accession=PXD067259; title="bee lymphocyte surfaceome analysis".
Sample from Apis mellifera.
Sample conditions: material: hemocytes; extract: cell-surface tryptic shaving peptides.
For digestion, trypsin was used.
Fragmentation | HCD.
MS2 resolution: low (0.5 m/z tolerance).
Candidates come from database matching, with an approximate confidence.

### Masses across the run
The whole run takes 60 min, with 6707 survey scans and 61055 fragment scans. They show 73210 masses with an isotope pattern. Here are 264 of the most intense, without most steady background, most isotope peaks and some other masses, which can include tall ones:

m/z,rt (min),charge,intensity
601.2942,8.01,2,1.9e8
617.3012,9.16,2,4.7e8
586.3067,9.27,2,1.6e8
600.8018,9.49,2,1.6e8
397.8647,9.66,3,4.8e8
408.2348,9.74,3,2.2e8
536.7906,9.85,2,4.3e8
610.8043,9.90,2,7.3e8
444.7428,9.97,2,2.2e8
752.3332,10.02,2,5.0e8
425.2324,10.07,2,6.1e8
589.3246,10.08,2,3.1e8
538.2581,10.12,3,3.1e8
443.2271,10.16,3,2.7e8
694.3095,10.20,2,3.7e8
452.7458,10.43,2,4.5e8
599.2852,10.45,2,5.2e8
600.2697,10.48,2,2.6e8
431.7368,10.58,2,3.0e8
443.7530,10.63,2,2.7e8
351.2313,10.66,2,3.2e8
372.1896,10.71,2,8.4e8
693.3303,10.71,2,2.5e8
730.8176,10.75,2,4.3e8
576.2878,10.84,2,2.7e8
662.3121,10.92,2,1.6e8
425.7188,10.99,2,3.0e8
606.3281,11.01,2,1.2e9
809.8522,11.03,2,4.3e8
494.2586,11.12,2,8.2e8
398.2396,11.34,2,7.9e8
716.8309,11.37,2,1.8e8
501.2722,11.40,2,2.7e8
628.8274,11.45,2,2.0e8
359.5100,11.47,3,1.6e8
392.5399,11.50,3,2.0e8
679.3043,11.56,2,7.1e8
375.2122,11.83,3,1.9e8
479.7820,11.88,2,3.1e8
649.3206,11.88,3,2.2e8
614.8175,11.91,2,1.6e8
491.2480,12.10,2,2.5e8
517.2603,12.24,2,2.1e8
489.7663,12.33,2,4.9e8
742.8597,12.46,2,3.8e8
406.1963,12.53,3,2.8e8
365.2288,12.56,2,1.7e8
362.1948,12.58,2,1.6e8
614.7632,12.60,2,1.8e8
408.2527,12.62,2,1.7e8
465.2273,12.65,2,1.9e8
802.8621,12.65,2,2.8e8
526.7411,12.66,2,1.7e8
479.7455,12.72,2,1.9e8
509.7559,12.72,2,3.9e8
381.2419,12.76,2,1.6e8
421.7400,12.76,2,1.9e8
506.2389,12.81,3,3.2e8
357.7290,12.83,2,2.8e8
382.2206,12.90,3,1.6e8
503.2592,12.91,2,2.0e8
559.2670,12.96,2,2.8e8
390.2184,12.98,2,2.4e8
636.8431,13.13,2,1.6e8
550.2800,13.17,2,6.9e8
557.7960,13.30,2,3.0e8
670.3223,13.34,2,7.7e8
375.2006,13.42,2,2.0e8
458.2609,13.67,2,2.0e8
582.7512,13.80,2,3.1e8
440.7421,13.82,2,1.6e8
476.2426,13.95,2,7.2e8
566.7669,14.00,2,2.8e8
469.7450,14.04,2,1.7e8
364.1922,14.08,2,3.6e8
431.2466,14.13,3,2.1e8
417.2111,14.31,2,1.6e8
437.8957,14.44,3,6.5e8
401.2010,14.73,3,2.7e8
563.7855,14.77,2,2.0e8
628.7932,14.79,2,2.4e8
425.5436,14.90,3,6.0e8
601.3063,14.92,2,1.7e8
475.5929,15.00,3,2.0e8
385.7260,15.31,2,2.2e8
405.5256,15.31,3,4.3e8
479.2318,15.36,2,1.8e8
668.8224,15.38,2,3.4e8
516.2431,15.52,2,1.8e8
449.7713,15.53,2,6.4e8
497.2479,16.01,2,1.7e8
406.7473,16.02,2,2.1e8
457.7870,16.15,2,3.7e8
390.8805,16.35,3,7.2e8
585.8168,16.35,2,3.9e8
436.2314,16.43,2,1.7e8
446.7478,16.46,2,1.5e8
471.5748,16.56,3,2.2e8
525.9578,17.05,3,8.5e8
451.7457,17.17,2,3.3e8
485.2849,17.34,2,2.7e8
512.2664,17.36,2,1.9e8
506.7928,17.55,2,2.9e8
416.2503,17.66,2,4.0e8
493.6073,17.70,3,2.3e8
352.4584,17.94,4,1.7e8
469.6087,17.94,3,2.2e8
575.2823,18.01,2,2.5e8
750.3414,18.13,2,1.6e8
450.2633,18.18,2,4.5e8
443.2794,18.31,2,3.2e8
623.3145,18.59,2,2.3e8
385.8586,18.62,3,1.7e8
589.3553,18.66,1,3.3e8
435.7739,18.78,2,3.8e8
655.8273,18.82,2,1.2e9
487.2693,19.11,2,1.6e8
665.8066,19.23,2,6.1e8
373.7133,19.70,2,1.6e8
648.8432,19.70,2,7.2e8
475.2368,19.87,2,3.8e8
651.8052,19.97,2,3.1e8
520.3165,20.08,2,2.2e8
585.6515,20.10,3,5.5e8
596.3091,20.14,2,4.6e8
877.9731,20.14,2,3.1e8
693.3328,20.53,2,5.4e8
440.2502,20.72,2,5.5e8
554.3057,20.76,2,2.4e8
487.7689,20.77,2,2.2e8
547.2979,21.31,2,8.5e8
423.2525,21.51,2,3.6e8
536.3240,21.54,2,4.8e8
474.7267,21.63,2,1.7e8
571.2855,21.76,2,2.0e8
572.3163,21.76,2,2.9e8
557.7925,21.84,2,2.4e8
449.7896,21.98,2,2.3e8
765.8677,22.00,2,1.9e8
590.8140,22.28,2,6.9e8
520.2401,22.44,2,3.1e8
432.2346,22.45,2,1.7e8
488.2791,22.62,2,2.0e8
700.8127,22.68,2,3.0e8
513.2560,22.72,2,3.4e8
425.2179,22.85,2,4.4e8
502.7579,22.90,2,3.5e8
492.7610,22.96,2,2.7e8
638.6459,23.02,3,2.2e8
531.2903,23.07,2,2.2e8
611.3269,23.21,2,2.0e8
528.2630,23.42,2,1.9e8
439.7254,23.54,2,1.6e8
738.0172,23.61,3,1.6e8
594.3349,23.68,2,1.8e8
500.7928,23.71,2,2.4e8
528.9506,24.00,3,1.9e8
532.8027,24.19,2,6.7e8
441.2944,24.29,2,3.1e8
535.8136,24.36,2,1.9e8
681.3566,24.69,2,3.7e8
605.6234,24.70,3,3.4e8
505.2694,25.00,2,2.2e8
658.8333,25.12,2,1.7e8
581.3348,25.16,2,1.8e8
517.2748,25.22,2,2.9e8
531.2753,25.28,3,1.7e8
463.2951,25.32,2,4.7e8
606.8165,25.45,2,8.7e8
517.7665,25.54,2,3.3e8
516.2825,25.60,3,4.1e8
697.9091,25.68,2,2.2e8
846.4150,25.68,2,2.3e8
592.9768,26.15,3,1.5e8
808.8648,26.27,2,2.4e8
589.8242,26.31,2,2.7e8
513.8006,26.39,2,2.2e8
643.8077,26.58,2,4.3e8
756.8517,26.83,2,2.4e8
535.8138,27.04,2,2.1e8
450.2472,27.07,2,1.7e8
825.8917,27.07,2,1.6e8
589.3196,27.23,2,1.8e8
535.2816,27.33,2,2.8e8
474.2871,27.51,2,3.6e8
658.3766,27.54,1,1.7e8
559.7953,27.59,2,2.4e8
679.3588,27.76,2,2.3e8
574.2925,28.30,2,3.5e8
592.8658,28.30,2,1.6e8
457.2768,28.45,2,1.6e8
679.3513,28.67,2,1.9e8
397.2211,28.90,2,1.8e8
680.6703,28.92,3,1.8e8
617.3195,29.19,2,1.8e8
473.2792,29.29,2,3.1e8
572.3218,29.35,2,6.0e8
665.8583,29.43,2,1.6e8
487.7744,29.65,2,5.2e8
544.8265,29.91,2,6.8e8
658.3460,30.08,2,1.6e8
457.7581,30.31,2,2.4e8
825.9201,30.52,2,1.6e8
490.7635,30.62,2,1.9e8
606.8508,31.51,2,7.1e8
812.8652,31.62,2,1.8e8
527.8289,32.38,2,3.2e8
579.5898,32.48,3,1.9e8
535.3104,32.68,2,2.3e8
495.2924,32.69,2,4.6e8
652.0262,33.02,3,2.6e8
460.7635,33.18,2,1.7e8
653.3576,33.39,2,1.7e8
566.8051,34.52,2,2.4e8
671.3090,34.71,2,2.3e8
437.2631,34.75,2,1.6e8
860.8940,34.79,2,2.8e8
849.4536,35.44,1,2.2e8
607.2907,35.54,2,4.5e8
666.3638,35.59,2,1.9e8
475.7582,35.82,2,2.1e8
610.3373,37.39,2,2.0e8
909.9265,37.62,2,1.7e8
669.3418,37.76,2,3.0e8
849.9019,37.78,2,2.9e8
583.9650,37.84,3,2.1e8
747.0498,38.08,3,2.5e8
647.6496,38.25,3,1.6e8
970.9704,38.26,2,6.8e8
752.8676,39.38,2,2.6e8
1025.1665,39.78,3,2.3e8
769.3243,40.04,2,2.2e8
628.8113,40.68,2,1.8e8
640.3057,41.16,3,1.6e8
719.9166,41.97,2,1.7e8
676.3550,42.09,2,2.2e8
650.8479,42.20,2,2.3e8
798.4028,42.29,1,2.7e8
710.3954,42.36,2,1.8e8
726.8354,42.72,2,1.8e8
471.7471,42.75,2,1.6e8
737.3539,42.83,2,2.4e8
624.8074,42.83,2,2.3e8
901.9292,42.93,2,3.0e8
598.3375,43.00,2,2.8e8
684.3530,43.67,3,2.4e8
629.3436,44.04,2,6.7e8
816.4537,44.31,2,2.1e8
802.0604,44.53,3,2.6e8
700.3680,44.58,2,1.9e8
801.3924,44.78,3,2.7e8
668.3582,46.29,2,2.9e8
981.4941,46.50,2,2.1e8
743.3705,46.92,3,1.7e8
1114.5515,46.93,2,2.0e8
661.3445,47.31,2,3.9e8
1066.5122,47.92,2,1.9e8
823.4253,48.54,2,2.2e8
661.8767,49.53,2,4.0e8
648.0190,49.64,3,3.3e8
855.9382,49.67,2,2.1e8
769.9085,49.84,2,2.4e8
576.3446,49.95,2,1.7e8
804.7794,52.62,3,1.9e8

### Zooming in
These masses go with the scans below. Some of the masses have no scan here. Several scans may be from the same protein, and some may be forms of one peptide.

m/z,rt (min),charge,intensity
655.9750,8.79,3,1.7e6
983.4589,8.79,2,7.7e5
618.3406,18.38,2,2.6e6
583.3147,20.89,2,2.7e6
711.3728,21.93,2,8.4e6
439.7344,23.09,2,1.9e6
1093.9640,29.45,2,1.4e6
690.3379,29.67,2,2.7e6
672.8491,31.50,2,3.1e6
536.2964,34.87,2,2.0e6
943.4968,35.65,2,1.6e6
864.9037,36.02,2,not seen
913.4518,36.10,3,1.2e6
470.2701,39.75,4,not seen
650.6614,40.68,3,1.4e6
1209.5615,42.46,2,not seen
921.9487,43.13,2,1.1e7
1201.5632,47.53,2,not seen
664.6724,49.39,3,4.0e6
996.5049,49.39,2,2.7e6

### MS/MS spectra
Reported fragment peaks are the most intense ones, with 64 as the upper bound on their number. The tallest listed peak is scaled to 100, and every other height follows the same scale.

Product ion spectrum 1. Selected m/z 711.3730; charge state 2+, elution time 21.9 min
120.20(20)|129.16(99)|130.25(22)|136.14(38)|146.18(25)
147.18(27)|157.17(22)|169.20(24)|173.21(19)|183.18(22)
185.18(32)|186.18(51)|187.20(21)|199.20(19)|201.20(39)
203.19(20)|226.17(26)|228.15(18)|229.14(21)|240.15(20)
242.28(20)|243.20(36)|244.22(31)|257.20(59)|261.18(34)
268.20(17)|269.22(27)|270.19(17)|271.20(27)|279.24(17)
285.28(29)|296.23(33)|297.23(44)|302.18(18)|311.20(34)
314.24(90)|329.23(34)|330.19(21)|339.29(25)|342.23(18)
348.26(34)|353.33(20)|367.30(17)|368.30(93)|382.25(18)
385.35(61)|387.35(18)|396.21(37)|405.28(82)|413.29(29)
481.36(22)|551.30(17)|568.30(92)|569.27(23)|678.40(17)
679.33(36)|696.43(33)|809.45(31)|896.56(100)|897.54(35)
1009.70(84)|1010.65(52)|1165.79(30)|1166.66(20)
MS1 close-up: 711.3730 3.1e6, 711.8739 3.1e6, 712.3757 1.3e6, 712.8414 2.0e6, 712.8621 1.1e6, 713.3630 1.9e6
Best candidate: AGQGVISLQYGSNK
Certainty: secure
Fragment matches:
129.16  b_2
136.14  imm(Y)
147.18  y_1
229.14  a_3
240.15  b_3-NH3
243.20  y_2-H2O
257.20  b_3
261.18  y_2
296.23  b_4-H2O
297.23  b_4-NH3
314.24  b_4
348.26  y_3
387.35  y_4-H2O
405.28  y_4
413.29  b_5
551.30  y_5-NH3
568.30  y_5
569.27  y_5 isotope
678.40  y_6-H2O
696.43  y_6
809.45  y_7
896.56  y_8
897.54  y_8 isotope
1009.70  y_9
1010.65  y_9 isotope
1165.79  y_11
1166.66  y_11 isotope

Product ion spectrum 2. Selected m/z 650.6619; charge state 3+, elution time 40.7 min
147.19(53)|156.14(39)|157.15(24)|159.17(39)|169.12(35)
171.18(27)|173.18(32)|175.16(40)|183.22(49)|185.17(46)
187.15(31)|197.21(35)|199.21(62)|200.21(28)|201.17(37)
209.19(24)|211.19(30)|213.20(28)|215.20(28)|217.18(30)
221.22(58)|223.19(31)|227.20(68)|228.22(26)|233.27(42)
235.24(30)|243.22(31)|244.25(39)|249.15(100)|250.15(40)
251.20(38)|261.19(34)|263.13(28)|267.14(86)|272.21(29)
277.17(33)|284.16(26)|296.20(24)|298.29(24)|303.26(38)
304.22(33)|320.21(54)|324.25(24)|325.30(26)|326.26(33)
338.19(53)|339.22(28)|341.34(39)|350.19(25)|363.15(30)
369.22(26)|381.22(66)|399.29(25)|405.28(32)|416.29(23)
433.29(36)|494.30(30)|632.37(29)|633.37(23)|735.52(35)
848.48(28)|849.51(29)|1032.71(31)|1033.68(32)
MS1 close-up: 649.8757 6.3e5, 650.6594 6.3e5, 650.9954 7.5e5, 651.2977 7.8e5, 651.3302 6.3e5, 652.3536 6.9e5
Best candidate: NEHIPEPVESIEHIVAH
Certainty: uncertain
Fragment matches:
156.14  y_1
209.19  y_2-H2O
227.20  y_2
244.25  b_2
296.20  b_5^2
326.26  y_3
381.22  b_3
494.30  b_4

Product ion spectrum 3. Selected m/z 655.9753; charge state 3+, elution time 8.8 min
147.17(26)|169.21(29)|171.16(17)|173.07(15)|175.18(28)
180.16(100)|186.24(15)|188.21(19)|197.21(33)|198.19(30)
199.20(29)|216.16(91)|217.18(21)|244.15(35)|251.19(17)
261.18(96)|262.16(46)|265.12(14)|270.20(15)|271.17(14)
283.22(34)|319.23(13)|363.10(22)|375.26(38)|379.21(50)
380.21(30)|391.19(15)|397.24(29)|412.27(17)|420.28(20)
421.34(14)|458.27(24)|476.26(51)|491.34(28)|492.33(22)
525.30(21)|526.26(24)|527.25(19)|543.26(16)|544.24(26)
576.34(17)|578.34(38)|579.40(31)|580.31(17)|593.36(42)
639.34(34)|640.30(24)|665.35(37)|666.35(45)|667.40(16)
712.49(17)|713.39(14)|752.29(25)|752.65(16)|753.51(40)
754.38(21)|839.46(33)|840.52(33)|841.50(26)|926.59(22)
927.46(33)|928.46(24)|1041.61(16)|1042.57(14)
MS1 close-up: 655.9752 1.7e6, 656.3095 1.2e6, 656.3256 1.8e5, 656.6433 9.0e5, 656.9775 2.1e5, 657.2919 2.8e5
Best candidate: VPTASSPANTNSSSSSATGSR
Certainty: secure
Fragment matches:
169.21  a_2
175.18  y_1
197.21  b_2
262.16  y_2
270.20  a_3
319.23  y_3
420.28  y_4
491.34  y_5
525.30  b_6-H2O
543.26  b_6
578.34  y_6
665.35  y_7
712.49  y_15^2
752.29  y_8
839.46  y_9
926.59  b_10 or y_10

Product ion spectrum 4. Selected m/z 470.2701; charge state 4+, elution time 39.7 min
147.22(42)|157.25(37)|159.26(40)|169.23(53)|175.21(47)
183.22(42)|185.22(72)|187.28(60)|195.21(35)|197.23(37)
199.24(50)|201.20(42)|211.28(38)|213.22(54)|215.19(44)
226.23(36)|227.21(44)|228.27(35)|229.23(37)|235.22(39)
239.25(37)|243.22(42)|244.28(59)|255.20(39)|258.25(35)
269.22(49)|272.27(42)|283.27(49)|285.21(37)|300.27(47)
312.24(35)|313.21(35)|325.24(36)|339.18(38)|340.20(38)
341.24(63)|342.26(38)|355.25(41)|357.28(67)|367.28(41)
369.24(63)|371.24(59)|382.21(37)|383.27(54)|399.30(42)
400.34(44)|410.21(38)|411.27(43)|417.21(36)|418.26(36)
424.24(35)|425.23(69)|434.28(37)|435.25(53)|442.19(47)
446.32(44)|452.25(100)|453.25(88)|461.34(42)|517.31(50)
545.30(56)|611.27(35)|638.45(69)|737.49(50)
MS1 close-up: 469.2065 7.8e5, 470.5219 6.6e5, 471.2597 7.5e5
Best candidate: VPAGGYLGELALVTHKPR
Certainty: secure
Fragment matches:
169.23  a_2
175.21  y_1
197.23  b_2
272.27  y_2
325.24  b_4
382.21  b_5
400.34  y_3
545.30  b_6
638.45  y_5
737.49  y_6

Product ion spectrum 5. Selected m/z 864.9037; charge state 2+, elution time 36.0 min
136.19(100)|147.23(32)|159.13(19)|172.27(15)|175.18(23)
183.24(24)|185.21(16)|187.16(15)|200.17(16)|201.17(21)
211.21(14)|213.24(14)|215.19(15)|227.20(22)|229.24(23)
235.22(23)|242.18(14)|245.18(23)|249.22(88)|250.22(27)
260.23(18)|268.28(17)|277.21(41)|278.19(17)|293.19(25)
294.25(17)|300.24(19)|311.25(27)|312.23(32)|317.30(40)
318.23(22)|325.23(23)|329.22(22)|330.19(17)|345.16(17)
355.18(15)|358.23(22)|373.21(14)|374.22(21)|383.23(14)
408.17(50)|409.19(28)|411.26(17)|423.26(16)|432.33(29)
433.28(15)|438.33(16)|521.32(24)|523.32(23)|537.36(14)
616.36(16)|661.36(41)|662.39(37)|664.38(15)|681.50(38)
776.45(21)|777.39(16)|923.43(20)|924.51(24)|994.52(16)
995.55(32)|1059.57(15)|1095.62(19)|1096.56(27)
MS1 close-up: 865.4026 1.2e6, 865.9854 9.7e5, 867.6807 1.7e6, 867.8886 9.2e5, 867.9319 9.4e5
Best candidate: IYEDLTAFDGGDDGLK
Certainty: secure
Fragment matches:
136.19  imm(Y)
147.23  y_1
242.18  y_2-H2O
249.22  a_2
260.23  y_2
277.21  b_2
300.24  y_3-NH3
317.30  y_3
432.33  y_4
521.32  b_4
616.36  b_5-H2O
661.36  y_7
776.45  y_8
923.43  y_9
994.52  y_10
1095.62  y_11

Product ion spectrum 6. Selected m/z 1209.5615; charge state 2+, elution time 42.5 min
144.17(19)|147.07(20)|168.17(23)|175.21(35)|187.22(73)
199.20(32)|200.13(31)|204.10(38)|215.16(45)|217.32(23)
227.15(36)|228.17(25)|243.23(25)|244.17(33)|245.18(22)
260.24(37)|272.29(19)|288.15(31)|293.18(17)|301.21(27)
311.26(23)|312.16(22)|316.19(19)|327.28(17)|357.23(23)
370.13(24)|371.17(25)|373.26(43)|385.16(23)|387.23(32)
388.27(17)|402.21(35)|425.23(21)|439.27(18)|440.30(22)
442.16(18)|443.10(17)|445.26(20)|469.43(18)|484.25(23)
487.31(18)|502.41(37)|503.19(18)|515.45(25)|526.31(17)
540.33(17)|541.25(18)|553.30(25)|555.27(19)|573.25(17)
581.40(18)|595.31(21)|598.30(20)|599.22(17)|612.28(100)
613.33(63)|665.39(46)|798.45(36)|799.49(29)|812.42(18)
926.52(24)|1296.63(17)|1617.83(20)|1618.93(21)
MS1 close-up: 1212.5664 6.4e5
Best candidate: TITGENINTNGDM(ox)DNFYEILK
Certainty: probable
Fragment matches:
147.07  y_1
187.22  a_2
215.16  b_2
243.23  y_2-NH3
260.24  y_2
288.15  a_3
316.19  b_3
373.26  b_4 or y_3
484.25  b_5-H2O
502.41  y_4
598.30  b_6-H2O
665.39  y_5
812.42  y_6
926.52  y_7 or b_9-H2O

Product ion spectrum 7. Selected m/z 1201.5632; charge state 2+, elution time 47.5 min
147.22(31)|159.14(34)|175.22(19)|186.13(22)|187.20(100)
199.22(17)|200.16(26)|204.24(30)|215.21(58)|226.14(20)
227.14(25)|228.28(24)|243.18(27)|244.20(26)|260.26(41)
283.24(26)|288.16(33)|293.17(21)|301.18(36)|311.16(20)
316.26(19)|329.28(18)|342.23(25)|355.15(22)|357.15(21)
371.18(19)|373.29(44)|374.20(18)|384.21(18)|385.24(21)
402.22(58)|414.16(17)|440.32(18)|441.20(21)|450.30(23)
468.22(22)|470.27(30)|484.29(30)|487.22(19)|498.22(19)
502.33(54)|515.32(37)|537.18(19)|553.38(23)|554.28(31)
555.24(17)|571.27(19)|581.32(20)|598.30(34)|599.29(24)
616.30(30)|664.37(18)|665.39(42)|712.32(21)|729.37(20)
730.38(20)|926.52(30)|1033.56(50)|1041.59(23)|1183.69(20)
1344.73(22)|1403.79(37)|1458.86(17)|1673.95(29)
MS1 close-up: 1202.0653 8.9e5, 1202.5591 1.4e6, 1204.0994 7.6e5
Against scan 6, this peptide measures about 16.00 Da lighter. The peaks in common include that scan's b_2, b_3, y_1, y_2 and y_5.
Best candidate: TITGENINTNGDMDNFYEILK
Certainty: secure
Fragment matches:
147.22  y_1
187.20  a_2
215.21  b_2
260.26  y_2
288.16  a_3
316.26  b_3
373.29  b_4 or y_3
484.29  b_5-H2O
502.33  b_5 or y_4
598.30  b_6-H2O
616.30  b_6
665.39  y_5
712.32  b_7-NH3
729.37  b_7
926.52  y_7 or b_9-H2O
1041.59  y_8
1344.73  y_11
1458.86  y_12
1673.95  y_14

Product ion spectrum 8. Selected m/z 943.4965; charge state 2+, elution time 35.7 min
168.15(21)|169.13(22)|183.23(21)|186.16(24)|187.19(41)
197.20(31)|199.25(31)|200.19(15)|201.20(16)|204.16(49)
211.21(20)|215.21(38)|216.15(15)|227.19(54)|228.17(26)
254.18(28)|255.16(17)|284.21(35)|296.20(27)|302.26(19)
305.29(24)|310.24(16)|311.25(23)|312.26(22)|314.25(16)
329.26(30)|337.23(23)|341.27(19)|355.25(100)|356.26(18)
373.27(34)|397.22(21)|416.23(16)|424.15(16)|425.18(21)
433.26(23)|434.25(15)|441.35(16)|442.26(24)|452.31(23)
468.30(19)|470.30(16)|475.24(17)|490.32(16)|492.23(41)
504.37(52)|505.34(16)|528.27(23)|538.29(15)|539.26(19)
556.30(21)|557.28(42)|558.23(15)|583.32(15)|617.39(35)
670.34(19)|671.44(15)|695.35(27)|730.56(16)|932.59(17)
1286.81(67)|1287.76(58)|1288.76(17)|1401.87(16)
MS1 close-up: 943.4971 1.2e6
Best candidate: ASITLNPEQSDILAQSAK
Certainty: probable
Fragment matches:
201.20  y_2-NH3
254.18  b_3-H2O
305.29  y_3
355.25  b_4-H2O
356.26  b_4-H2O isotope
373.27  b_4
416.23  y_4-NH3
433.26  y_4
468.30  b_5-H2O
504.37  y_5
505.34  y_5 isotope
583.32  b_6-NH3
617.39  y_6
730.56  y_7
932.59  y_9
1286.81  y_12
1287.76  y_12 isotope

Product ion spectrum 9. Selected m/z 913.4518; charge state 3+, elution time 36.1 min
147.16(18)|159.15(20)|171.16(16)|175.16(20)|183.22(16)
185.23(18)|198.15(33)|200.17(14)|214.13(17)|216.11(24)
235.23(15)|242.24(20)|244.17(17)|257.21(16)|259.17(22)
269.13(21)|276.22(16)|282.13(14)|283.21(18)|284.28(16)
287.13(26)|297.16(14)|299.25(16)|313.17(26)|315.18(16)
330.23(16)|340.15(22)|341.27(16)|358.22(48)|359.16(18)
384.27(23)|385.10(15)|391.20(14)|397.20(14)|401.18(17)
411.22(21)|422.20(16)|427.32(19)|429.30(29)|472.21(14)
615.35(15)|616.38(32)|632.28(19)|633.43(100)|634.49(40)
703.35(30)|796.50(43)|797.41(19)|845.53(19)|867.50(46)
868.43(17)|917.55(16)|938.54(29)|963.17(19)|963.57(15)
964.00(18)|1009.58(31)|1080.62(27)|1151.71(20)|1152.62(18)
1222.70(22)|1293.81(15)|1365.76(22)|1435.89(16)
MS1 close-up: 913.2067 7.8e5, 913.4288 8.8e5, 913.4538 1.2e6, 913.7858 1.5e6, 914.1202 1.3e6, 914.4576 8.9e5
Best candidate: ASGAAAWGAAPPSHAAAAAAAAAAYPPYTR
Certainty: secure
Fragment matches:
175.16  y_1
198.15  b_3-H2O
216.11  b_3
259.17  y_2-NH3 or a_4
269.13  b_4-H2O or y_4^2
276.22  y_2
287.13  b_4
330.23  a_5
340.15  b_5-H2O
358.22  b_5
411.22  b_6-H2O
429.30  b_6
615.35  b_7
616.38  y_5-NH3
633.43  y_5
634.49  y_5 isotope
796.50  y_6
797.41  y_6 isotope
867.50  y_7
868.43  y_7 isotope
938.54  y_8
963.17  y_20^2 or b_24-H2O^2
1009.58  y_9
1080.62  y_10
1151.71  y_11
1152.62  y_11 isotope
1222.70  y_12
1293.81  y_13
1435.89  y_15

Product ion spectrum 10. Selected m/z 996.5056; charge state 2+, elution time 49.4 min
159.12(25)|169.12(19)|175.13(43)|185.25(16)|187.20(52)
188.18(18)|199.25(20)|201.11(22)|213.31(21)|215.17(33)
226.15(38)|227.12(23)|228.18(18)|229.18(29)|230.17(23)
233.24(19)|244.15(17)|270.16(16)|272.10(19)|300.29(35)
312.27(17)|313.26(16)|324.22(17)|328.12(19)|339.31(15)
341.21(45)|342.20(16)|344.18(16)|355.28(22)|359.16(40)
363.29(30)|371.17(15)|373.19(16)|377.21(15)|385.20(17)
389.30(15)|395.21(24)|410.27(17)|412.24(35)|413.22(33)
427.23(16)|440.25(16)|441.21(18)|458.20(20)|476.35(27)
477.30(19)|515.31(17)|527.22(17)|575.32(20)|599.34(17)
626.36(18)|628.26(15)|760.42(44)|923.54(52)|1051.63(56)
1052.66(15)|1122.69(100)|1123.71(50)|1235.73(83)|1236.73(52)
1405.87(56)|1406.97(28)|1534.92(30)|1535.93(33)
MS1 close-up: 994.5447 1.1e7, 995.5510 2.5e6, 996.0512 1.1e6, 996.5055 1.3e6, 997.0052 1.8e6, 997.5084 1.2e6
Best candidate: ENDVEGLLAQYGQVISTR
Certainty: secure
Fragment matches:
175.13  y_1
226.15  b_2-H2O
244.15  b_2
341.21  b_3-H2O
359.16  b_3
363.29  y_3
440.25  b_4-H2O
441.21  b_4-NH3
458.20  b_4
476.35  y_4
575.32  y_5
626.36  b_6-H2O
760.42  y_7
923.54  y_8
1051.63  y_9
1052.66  y_9 isotope
1122.69  y_10
1123.71  y_10 isotope
1235.73  y_11
1236.73  y_11 isotope
1405.87  y_13
1406.97  y_13 isotope
1534.92  y_14
1535.93  y_14 isotope

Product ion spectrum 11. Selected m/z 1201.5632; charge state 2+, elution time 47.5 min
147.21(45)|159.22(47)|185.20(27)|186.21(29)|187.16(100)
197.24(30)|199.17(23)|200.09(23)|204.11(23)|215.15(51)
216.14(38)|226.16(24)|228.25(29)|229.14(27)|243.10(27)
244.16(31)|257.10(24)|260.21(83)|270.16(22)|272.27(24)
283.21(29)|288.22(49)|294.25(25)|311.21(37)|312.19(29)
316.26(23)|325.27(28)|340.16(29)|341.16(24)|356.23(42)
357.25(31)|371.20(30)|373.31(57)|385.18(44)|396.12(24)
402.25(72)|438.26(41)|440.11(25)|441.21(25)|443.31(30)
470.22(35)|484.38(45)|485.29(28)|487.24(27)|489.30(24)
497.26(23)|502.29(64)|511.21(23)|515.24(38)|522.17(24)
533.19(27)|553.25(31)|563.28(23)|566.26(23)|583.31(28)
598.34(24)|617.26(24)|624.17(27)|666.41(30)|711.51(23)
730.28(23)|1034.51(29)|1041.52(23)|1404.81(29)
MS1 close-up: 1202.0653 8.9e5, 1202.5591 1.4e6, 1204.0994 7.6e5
The same precursor as scan 7 and at about the same time. Recurring here: that scan's b_2, b_3, y_1, y_2 and y_8.
Best candidate: TITGENINTNGDMDNFYEILK
Certainty: probable
Fragment matches:
147.21  y_1
187.16  a_2
197.24  b_2-H2O
215.15  b_2
260.21  y_2
288.22  a_3
316.26  b_3
373.31  y_3
484.38  y_4-H2O or b_5-H2O
502.29  b_5 or y_4
598.34  b_6-H2O
711.51  b_7-H2O
1041.52  y_8

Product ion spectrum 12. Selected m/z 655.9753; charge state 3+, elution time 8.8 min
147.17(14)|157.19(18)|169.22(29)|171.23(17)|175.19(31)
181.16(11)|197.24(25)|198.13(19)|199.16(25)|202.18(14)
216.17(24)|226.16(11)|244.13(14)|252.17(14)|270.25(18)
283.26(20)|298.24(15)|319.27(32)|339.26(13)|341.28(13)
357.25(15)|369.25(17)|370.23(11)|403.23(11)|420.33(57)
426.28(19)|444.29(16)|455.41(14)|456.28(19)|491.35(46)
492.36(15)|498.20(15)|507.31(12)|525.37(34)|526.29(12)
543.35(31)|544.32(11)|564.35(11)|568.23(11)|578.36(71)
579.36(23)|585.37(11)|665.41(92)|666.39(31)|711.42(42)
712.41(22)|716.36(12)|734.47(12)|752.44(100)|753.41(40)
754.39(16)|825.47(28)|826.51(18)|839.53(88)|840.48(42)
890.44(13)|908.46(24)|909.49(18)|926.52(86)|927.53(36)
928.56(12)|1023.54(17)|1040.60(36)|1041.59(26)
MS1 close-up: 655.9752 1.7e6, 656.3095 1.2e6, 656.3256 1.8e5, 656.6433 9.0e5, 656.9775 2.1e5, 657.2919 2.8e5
Same precursor as scan 3 and at about the same time. Shared peaks include that scan's y_1, y_3, y_4, y_5, y_6, y_7, y_8 and y_9.
Best candidate: VPTASSPANTNSSSSSATGSR
Certainty: secure
Fragment matches:
157.19  y_1-H2O
169.22  a_2
175.19  y_1
197.24  b_2
270.25  a_3
298.24  b_3
319.27  y_3
341.28  a_4
369.25  b_4
420.33  y_4
456.28  b_5
491.35  y_5
492.36  y_5 isotope
525.37  b_6-H2O
526.29  b_6-H2O isotope
543.35  b_6
544.32  b_6 isotope
564.35  b_12^2
578.36  y_6
579.36  y_6 isotope
665.41  y_7
666.39  y_7 isotope
711.42  b_8
734.47  y_8-H2O
752.44  y_8
753.41  y_8 isotope
825.47  b_9
826.51  b_9 isotope
839.53  y_9
840.48  y_9 isotope
908.46  y_10-H2O or b_10-H2O
926.52  y_10 or b_10
1023.54  y_11-NH3 or b_11-NH3
1040.60  b_11 or y_11

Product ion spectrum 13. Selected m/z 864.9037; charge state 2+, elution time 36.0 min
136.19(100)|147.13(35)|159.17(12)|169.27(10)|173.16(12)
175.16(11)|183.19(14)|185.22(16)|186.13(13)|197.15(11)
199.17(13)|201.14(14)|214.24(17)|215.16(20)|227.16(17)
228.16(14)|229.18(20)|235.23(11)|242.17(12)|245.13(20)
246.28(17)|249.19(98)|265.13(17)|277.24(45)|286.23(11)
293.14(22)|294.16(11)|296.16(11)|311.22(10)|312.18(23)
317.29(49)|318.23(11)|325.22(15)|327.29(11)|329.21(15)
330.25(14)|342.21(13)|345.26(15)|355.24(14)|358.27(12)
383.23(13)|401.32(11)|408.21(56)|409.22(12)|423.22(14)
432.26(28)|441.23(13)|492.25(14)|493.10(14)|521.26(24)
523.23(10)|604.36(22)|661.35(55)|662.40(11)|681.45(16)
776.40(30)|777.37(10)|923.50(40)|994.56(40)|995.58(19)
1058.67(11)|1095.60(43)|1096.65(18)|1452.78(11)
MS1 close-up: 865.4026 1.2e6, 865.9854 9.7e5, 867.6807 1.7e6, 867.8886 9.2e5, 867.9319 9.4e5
The same precursor as scan 5 and at about the same time. Recurring here: that scan's y_1, y_3, y_4, y_7, y_8, y_9, y_10 and y_11.
Best candidate: IYEDLTAFDGGDDGLK
Certainty: secure
Fragment matches:
136.19  imm(Y)
147.13  y_1
242.17  y_2-H2O
249.19  a_2
277.24  b_2
317.29  y_3
432.26  y_4
521.26  b_4
604.36  y_6
661.35  y_7
776.40  y_8
777.37  y_8 isotope
923.50  y_9
994.56  y_10
995.58  y_10 isotope
1095.60  y_11
1096.65  y_11 isotope
1452.78  y_14

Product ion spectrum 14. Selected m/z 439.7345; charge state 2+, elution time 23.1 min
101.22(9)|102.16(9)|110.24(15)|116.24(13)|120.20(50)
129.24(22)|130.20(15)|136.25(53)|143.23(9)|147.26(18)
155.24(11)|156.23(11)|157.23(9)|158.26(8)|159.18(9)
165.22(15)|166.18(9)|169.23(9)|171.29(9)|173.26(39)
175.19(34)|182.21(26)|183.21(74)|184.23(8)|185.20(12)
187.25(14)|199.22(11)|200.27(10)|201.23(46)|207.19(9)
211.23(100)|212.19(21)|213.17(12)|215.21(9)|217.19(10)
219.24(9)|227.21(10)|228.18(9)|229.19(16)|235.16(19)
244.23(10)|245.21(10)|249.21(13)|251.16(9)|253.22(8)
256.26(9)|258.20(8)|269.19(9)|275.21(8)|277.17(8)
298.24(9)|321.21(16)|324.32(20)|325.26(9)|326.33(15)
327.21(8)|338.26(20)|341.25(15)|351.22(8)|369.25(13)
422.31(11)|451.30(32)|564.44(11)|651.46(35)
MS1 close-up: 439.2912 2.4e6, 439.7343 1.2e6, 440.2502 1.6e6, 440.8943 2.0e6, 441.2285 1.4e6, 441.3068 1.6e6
Best candidate: unknown

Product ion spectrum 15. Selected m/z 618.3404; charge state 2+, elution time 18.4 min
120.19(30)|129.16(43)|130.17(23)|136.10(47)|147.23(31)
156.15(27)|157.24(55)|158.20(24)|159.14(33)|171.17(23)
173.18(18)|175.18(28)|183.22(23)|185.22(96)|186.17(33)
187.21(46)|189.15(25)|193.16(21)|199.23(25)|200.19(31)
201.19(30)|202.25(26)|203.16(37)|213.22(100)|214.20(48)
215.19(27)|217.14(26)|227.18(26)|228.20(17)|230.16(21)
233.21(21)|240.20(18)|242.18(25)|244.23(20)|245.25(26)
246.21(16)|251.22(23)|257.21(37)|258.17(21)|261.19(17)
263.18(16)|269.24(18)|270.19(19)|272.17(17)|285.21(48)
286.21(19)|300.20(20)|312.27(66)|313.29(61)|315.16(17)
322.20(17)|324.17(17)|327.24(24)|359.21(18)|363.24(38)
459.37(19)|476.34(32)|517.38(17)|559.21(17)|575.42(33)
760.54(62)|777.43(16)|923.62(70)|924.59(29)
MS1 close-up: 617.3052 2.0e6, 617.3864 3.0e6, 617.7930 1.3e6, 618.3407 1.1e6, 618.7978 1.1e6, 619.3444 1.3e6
Compared with scan 10, the neutral mass is about 756.33 Da lighter. Recurring here: scan 10's y_1, y_3, y_5, y_7 and y_8.
Best candidate: LAQYGQVISTR
Certainty: secure
Fragment matches:
136.10  imm(Y)
157.24  a_2
175.18  y_1
185.22  b_2
285.21  a_3
363.24  y_3
459.37  y_4-NH3 or b_4-NH3
476.34  y_4 or b_4
575.42  y_5
760.54  y_7
923.62  y_8
924.59  y_8 isotope

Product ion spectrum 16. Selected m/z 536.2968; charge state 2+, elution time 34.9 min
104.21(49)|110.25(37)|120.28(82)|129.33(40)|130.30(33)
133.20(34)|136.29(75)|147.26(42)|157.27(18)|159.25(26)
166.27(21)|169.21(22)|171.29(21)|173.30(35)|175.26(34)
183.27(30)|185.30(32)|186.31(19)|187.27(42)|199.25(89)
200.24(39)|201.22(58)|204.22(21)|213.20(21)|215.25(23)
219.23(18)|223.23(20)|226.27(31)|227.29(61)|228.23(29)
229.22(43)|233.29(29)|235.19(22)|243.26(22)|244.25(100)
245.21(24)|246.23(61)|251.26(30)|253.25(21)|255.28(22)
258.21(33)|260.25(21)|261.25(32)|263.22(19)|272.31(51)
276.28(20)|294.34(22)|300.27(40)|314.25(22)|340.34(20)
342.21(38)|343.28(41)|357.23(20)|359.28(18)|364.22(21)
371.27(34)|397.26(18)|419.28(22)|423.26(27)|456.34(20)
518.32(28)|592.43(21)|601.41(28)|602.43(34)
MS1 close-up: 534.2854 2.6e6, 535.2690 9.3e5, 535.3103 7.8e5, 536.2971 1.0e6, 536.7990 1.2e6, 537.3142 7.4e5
Best candidate: MNLADALVPK
Certainty: secure
Fragment matches:
147.26  y_1
226.27  y_2-H2O
244.25  y_2
246.23  b_2
343.28  y_3
359.28  b_3
456.34  y_4

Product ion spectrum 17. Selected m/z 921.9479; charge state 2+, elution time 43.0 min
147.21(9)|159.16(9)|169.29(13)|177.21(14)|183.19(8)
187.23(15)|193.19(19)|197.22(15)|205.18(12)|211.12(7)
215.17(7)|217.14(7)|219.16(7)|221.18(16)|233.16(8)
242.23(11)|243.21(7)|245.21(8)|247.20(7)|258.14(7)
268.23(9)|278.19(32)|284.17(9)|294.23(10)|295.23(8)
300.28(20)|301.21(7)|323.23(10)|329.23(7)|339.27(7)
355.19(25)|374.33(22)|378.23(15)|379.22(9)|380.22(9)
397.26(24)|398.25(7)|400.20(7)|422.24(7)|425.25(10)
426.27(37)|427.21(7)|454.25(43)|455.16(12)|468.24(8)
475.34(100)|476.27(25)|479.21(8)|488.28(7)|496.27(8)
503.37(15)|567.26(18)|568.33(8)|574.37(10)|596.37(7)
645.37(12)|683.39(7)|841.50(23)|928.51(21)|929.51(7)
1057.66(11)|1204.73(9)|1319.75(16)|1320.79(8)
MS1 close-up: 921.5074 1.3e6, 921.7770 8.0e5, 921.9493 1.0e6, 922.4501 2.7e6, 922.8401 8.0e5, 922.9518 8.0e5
Best candidate: GYGFVDFESPVAAEGAVK
Certainty: secure
Fragment matches:
147.21  y_1
193.19  a_2
221.18  b_2
278.19  b_3
300.28  y_3-NH3
374.33  y_4
397.26  a_4
425.25  b_4
496.27  a_5
503.37  y_5
574.37  y_6
645.37  y_7
841.50  y_9
928.51  y_10
929.51  y_10 isotope
1057.66  y_11
1204.73  y_12
1319.75  y_13
1320.79  y_13 isotope

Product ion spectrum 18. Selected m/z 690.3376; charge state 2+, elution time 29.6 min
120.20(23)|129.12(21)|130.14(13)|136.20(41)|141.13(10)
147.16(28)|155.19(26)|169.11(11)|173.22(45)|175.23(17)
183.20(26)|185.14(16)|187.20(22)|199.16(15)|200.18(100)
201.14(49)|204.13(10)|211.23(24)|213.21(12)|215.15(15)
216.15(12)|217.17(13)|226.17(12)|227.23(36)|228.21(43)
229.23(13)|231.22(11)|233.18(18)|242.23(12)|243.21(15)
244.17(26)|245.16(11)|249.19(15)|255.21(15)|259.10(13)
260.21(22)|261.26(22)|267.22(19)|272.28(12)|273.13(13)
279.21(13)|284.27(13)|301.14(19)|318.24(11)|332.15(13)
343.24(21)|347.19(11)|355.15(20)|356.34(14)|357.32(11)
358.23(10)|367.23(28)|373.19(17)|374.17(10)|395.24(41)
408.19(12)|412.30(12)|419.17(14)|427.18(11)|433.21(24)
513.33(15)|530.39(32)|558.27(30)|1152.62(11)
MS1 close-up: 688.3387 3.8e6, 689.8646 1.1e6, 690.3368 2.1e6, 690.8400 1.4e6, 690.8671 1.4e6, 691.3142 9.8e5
Best candidate: NIEDYEDQIIK
Certainty: favoured
Fragment matches:
129.12  y_1-H2O
136.20  imm(Y)
147.16  y_1
200.18  a_2
211.23  b_2-NH3
228.21  b_2
242.23  y_2-H2O
243.21  y_2-NH3
260.21  y_2
373.19  y_3
1152.62  y_9

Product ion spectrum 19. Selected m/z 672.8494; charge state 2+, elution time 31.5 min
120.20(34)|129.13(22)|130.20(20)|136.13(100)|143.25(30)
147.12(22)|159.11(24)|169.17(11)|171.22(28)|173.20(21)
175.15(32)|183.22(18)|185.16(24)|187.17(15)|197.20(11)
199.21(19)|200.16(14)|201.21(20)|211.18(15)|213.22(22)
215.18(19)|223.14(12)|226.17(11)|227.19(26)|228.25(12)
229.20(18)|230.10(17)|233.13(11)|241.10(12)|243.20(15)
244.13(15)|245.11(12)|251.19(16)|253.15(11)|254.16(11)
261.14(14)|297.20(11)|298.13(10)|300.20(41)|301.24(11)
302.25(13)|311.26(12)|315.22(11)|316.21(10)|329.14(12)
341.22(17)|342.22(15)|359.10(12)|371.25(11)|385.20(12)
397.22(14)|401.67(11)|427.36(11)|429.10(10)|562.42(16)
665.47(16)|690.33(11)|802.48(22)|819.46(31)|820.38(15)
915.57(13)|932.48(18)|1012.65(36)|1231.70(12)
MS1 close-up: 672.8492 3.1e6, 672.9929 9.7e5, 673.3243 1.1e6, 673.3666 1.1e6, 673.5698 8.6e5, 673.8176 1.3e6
Best candidate: IGEIIEQWSNR
Certainty: secure
Fragment matches:
143.25  a_2
159.11  imm(W)
171.22  b_2
175.15  y_1
300.20  b_3
385.20  a_4
562.42  y_4
690.33  y_5
819.46  y_6
820.38  y_6 isotope
932.48  y_7
1231.70  y_10

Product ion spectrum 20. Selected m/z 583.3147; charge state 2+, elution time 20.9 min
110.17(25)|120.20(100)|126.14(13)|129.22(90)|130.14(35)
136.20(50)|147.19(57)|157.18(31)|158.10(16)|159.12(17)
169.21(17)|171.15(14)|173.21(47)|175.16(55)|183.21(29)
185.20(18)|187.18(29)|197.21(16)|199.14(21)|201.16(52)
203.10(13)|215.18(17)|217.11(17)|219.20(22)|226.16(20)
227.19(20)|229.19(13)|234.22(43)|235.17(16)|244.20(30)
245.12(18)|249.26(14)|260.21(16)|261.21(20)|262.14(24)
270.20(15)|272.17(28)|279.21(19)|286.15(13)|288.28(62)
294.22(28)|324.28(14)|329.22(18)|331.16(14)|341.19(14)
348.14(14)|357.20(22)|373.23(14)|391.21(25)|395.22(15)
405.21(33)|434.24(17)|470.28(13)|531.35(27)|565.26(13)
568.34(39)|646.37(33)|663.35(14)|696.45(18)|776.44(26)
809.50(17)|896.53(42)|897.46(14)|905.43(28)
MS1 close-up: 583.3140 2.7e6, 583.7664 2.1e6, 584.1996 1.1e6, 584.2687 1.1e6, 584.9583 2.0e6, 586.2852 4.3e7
Compared with scan 1, the neutral mass is about 256.12 Da lighter. The peaks in common include that scan's y_1, y_2, y_3, y_4, y_5, y_6, y_7 and y_8. Shifted by that mass: that scan's b_5 to 157.18 (b_2 here).
Best candidate: GVISLQYGSNK
Certainty: secure
Fragment matches:
129.22  a_2 or y_1-H2O
136.20  imm(Y)
147.19  y_1
157.18  b_2
244.20  y_2-NH3
261.21  y_2
270.20  b_3
329.22  a_4
348.14  y_3
357.20  b_4
405.21  y_4
470.28  b_5
568.34  y_5
696.45  y_6
809.50  y_7
896.53  y_8
897.46  y_8 isotope

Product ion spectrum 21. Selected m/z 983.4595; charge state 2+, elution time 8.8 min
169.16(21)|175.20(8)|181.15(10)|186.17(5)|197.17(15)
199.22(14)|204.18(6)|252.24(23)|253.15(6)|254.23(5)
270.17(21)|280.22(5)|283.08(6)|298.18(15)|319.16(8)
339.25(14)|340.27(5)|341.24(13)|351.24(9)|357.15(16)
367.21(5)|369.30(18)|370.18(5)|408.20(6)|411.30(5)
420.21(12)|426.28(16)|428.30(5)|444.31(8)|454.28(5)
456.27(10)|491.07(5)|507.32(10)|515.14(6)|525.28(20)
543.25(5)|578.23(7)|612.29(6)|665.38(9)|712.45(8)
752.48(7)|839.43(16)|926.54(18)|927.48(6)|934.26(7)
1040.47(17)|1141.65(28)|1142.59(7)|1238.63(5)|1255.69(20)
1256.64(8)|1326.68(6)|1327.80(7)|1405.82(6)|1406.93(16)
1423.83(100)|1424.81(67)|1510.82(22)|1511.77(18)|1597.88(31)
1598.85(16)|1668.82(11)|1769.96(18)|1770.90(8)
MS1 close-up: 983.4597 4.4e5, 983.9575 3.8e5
The same neutral mass as scan 3, at another charge and at about the same time. The peaks in common include that scan's b_6, y_1, y_3, y_4, y_7, y_8, y_9 and y_15^2.
Best candidate: VPTASSPANTNSSSSSATGSR
Certainty: secure
Fragment matches:
169.16  a_2
175.20  y_1
197.17  b_2
270.17  a_3
280.22  b_3-H2O
298.18  b_3
319.16  y_3
341.24  a_4
351.24  b_4-H2O
369.30  b_4
370.18  b_4 isotope
420.21  y_4
428.30  a_5
456.27  b_5
525.28  b_6-H2O
543.25  b_6
612.29  a_7
665.38  y_7
712.45  y_15^2
752.48  y_8
839.43  y_9
926.54  y_10 or b_10
934.26  y_20^2
1040.47  y_11
1141.65  y_12
1142.59  y_12 isotope
1238.63  y_13-NH3
1255.69  y_13
1256.64  y_13 isotope
1326.68  y_14
1405.82  y_15-H2O
1423.83  y_15
1424.81  y_15 isotope
1510.82  y_16
1511.77  y_16 isotope
1597.88  y_17
1598.85  y_17 isotope
1668.82  y_18
1769.96  y_19
1770.90  y_19 isotope

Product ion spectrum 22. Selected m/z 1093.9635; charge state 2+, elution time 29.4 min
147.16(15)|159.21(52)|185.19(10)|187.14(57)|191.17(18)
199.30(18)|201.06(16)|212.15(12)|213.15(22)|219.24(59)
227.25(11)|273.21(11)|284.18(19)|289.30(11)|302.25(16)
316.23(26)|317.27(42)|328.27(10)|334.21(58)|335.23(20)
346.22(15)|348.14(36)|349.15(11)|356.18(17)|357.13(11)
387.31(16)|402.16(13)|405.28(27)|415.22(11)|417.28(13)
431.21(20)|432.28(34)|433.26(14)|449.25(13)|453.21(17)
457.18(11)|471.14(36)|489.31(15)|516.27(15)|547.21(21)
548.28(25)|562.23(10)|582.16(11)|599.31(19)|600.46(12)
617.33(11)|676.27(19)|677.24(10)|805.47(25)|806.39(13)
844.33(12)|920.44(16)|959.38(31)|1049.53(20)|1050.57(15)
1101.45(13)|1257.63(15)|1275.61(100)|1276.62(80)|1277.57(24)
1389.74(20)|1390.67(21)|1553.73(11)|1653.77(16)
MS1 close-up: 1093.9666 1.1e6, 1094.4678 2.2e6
Best candidate: SVFAETYNPEEDEEDDGLK
Certainty: secure
Fragment matches:
147.16  y_1
159.21  a_2
187.14  b_2
316.23  b_3-H2O
317.27  y_3
334.21  b_3
387.31  b_4-H2O
405.28  b_4
415.22  y_4-NH3
432.28  y_4
516.27  b_5-H2O
547.21  y_5
617.33  b_6-H2O
676.27  y_6
677.24  y_6 isotope
805.47  y_7
806.39  y_7 isotope
920.44  y_8
1049.53  y_9
1050.57  y_9 isotope
1275.61  y_11
1276.62  y_11 isotope
1389.74  y_12
1390.67  y_12 isotope
1653.77  y_14

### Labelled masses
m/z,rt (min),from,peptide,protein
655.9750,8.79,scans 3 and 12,VPTASSPANTNSSSSSATGSR,Protein alan shepard (A0A7M7IF57)
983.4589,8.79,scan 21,VPTASSPANTNSSSSSATGSR,Protein alan shepard (A0A7M7IF57)
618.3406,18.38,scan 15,LAQYGQVISTR,Protein alan shepard (A0A7M7IF57)
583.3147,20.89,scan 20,GVISLQYGSNK,Transgelin (A0A7M7R2L6)
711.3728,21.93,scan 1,AGQGVISLQYGSNK,Transgelin (A0A7M7R2L6)
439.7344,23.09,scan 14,no label,-
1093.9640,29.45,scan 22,SVFAETYNPEEDEEDDGLK,cAMP-dependent protein kinase type II regulatory subunit (A0A7M7TEX3)
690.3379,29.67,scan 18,NIEDYEDQIIK (uncertain),"cAMP-dependent protein kinase type II regulatory subunit (A0A7M7TEX3), if the peptide is right"
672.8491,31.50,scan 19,IGEIIEQWSNR,peptide chain release factor N(5)-glutamine methyltransferase (A0A7M7R769)
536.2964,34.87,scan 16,MNLADALVPK,cAMP-dependent protein kinase type II regulatory subunit (A0A7M7TEX3)
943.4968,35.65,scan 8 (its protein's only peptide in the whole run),ASITLNPEQSDILAQSAK,Proton-coupled amino acid transporter-like protein pathetic isoform X1 (A0A7M7R6G0) (rests on one peptide)
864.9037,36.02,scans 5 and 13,IYEDLTAFDGGDDGLK,peptide chain release factor N(5)-glutamine methyltransferase (A0A7M7R769)
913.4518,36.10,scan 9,ASGAAAWGAAPPSHAAAAAAAAAAYPPYTR,Protein alan shepard (A0A7M7IF57)
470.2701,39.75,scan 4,VPAGGYLGELALVTHKPR,cAMP-dependent protein kinase type II regulatory subunit (A0A7M7TEX3)
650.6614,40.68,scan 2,NEHIPEPVESIEHIVAH (uncertain),"peptide chain release factor N(5)-glutamine methyltransferase (A0A7M7R769), if the peptide is right"
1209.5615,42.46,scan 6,TITGENINTNGDM(ox)DNFYEILK,Transgelin (A0A7M7R2L6)
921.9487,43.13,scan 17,GYGFVDFESPVAAEGAVK,Protein alan shepard (A0A7M7IF57)
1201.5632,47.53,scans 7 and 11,TITGENINTNGDMDNFYEILK,Transgelin (A0A7M7R2L6)
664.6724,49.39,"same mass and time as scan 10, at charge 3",ENDVEGLLAQYGQVISTR,Protein alan shepard (A0A7M7IF57)
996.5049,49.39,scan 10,ENDVEGLLAQYGQVISTR,Protein alan shepard (A0A7M7IF57)

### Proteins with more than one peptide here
- Scans 1, 6, 7, 11 and 20: 3 peptides of Transgelin (408572, A0A7M7R2L6). These scans cover residues 37-57 and 160-173 of its 188 residues.
- Scans 3, 9, 10, 12, 15, 17 and 21: 5 peptides of Protein alan shepard (LOC409893, A0A7M7IF57). These scans cover residues 109-138, 181-201, 267-284 and 342-359 of its 570 residues.
- Scans 4, 16 and 22: 3 peptides of cAMP-dependent protein kinase type II regulatory subunit (409390, A0A7M7TEX3). These scans cover residues 85-103, 258-267 and 310-327 of its 383 residues. Scan 18 may belong here too.
- Scans 5, 13 and 19: 2 peptides of peptide chain release factor N(5)-glutamine methyltransferase (LOC409833, A0A7M7R769). These scans cover residues 48-58 and 270-285 of its 349 residues. Scan 2 may belong here too.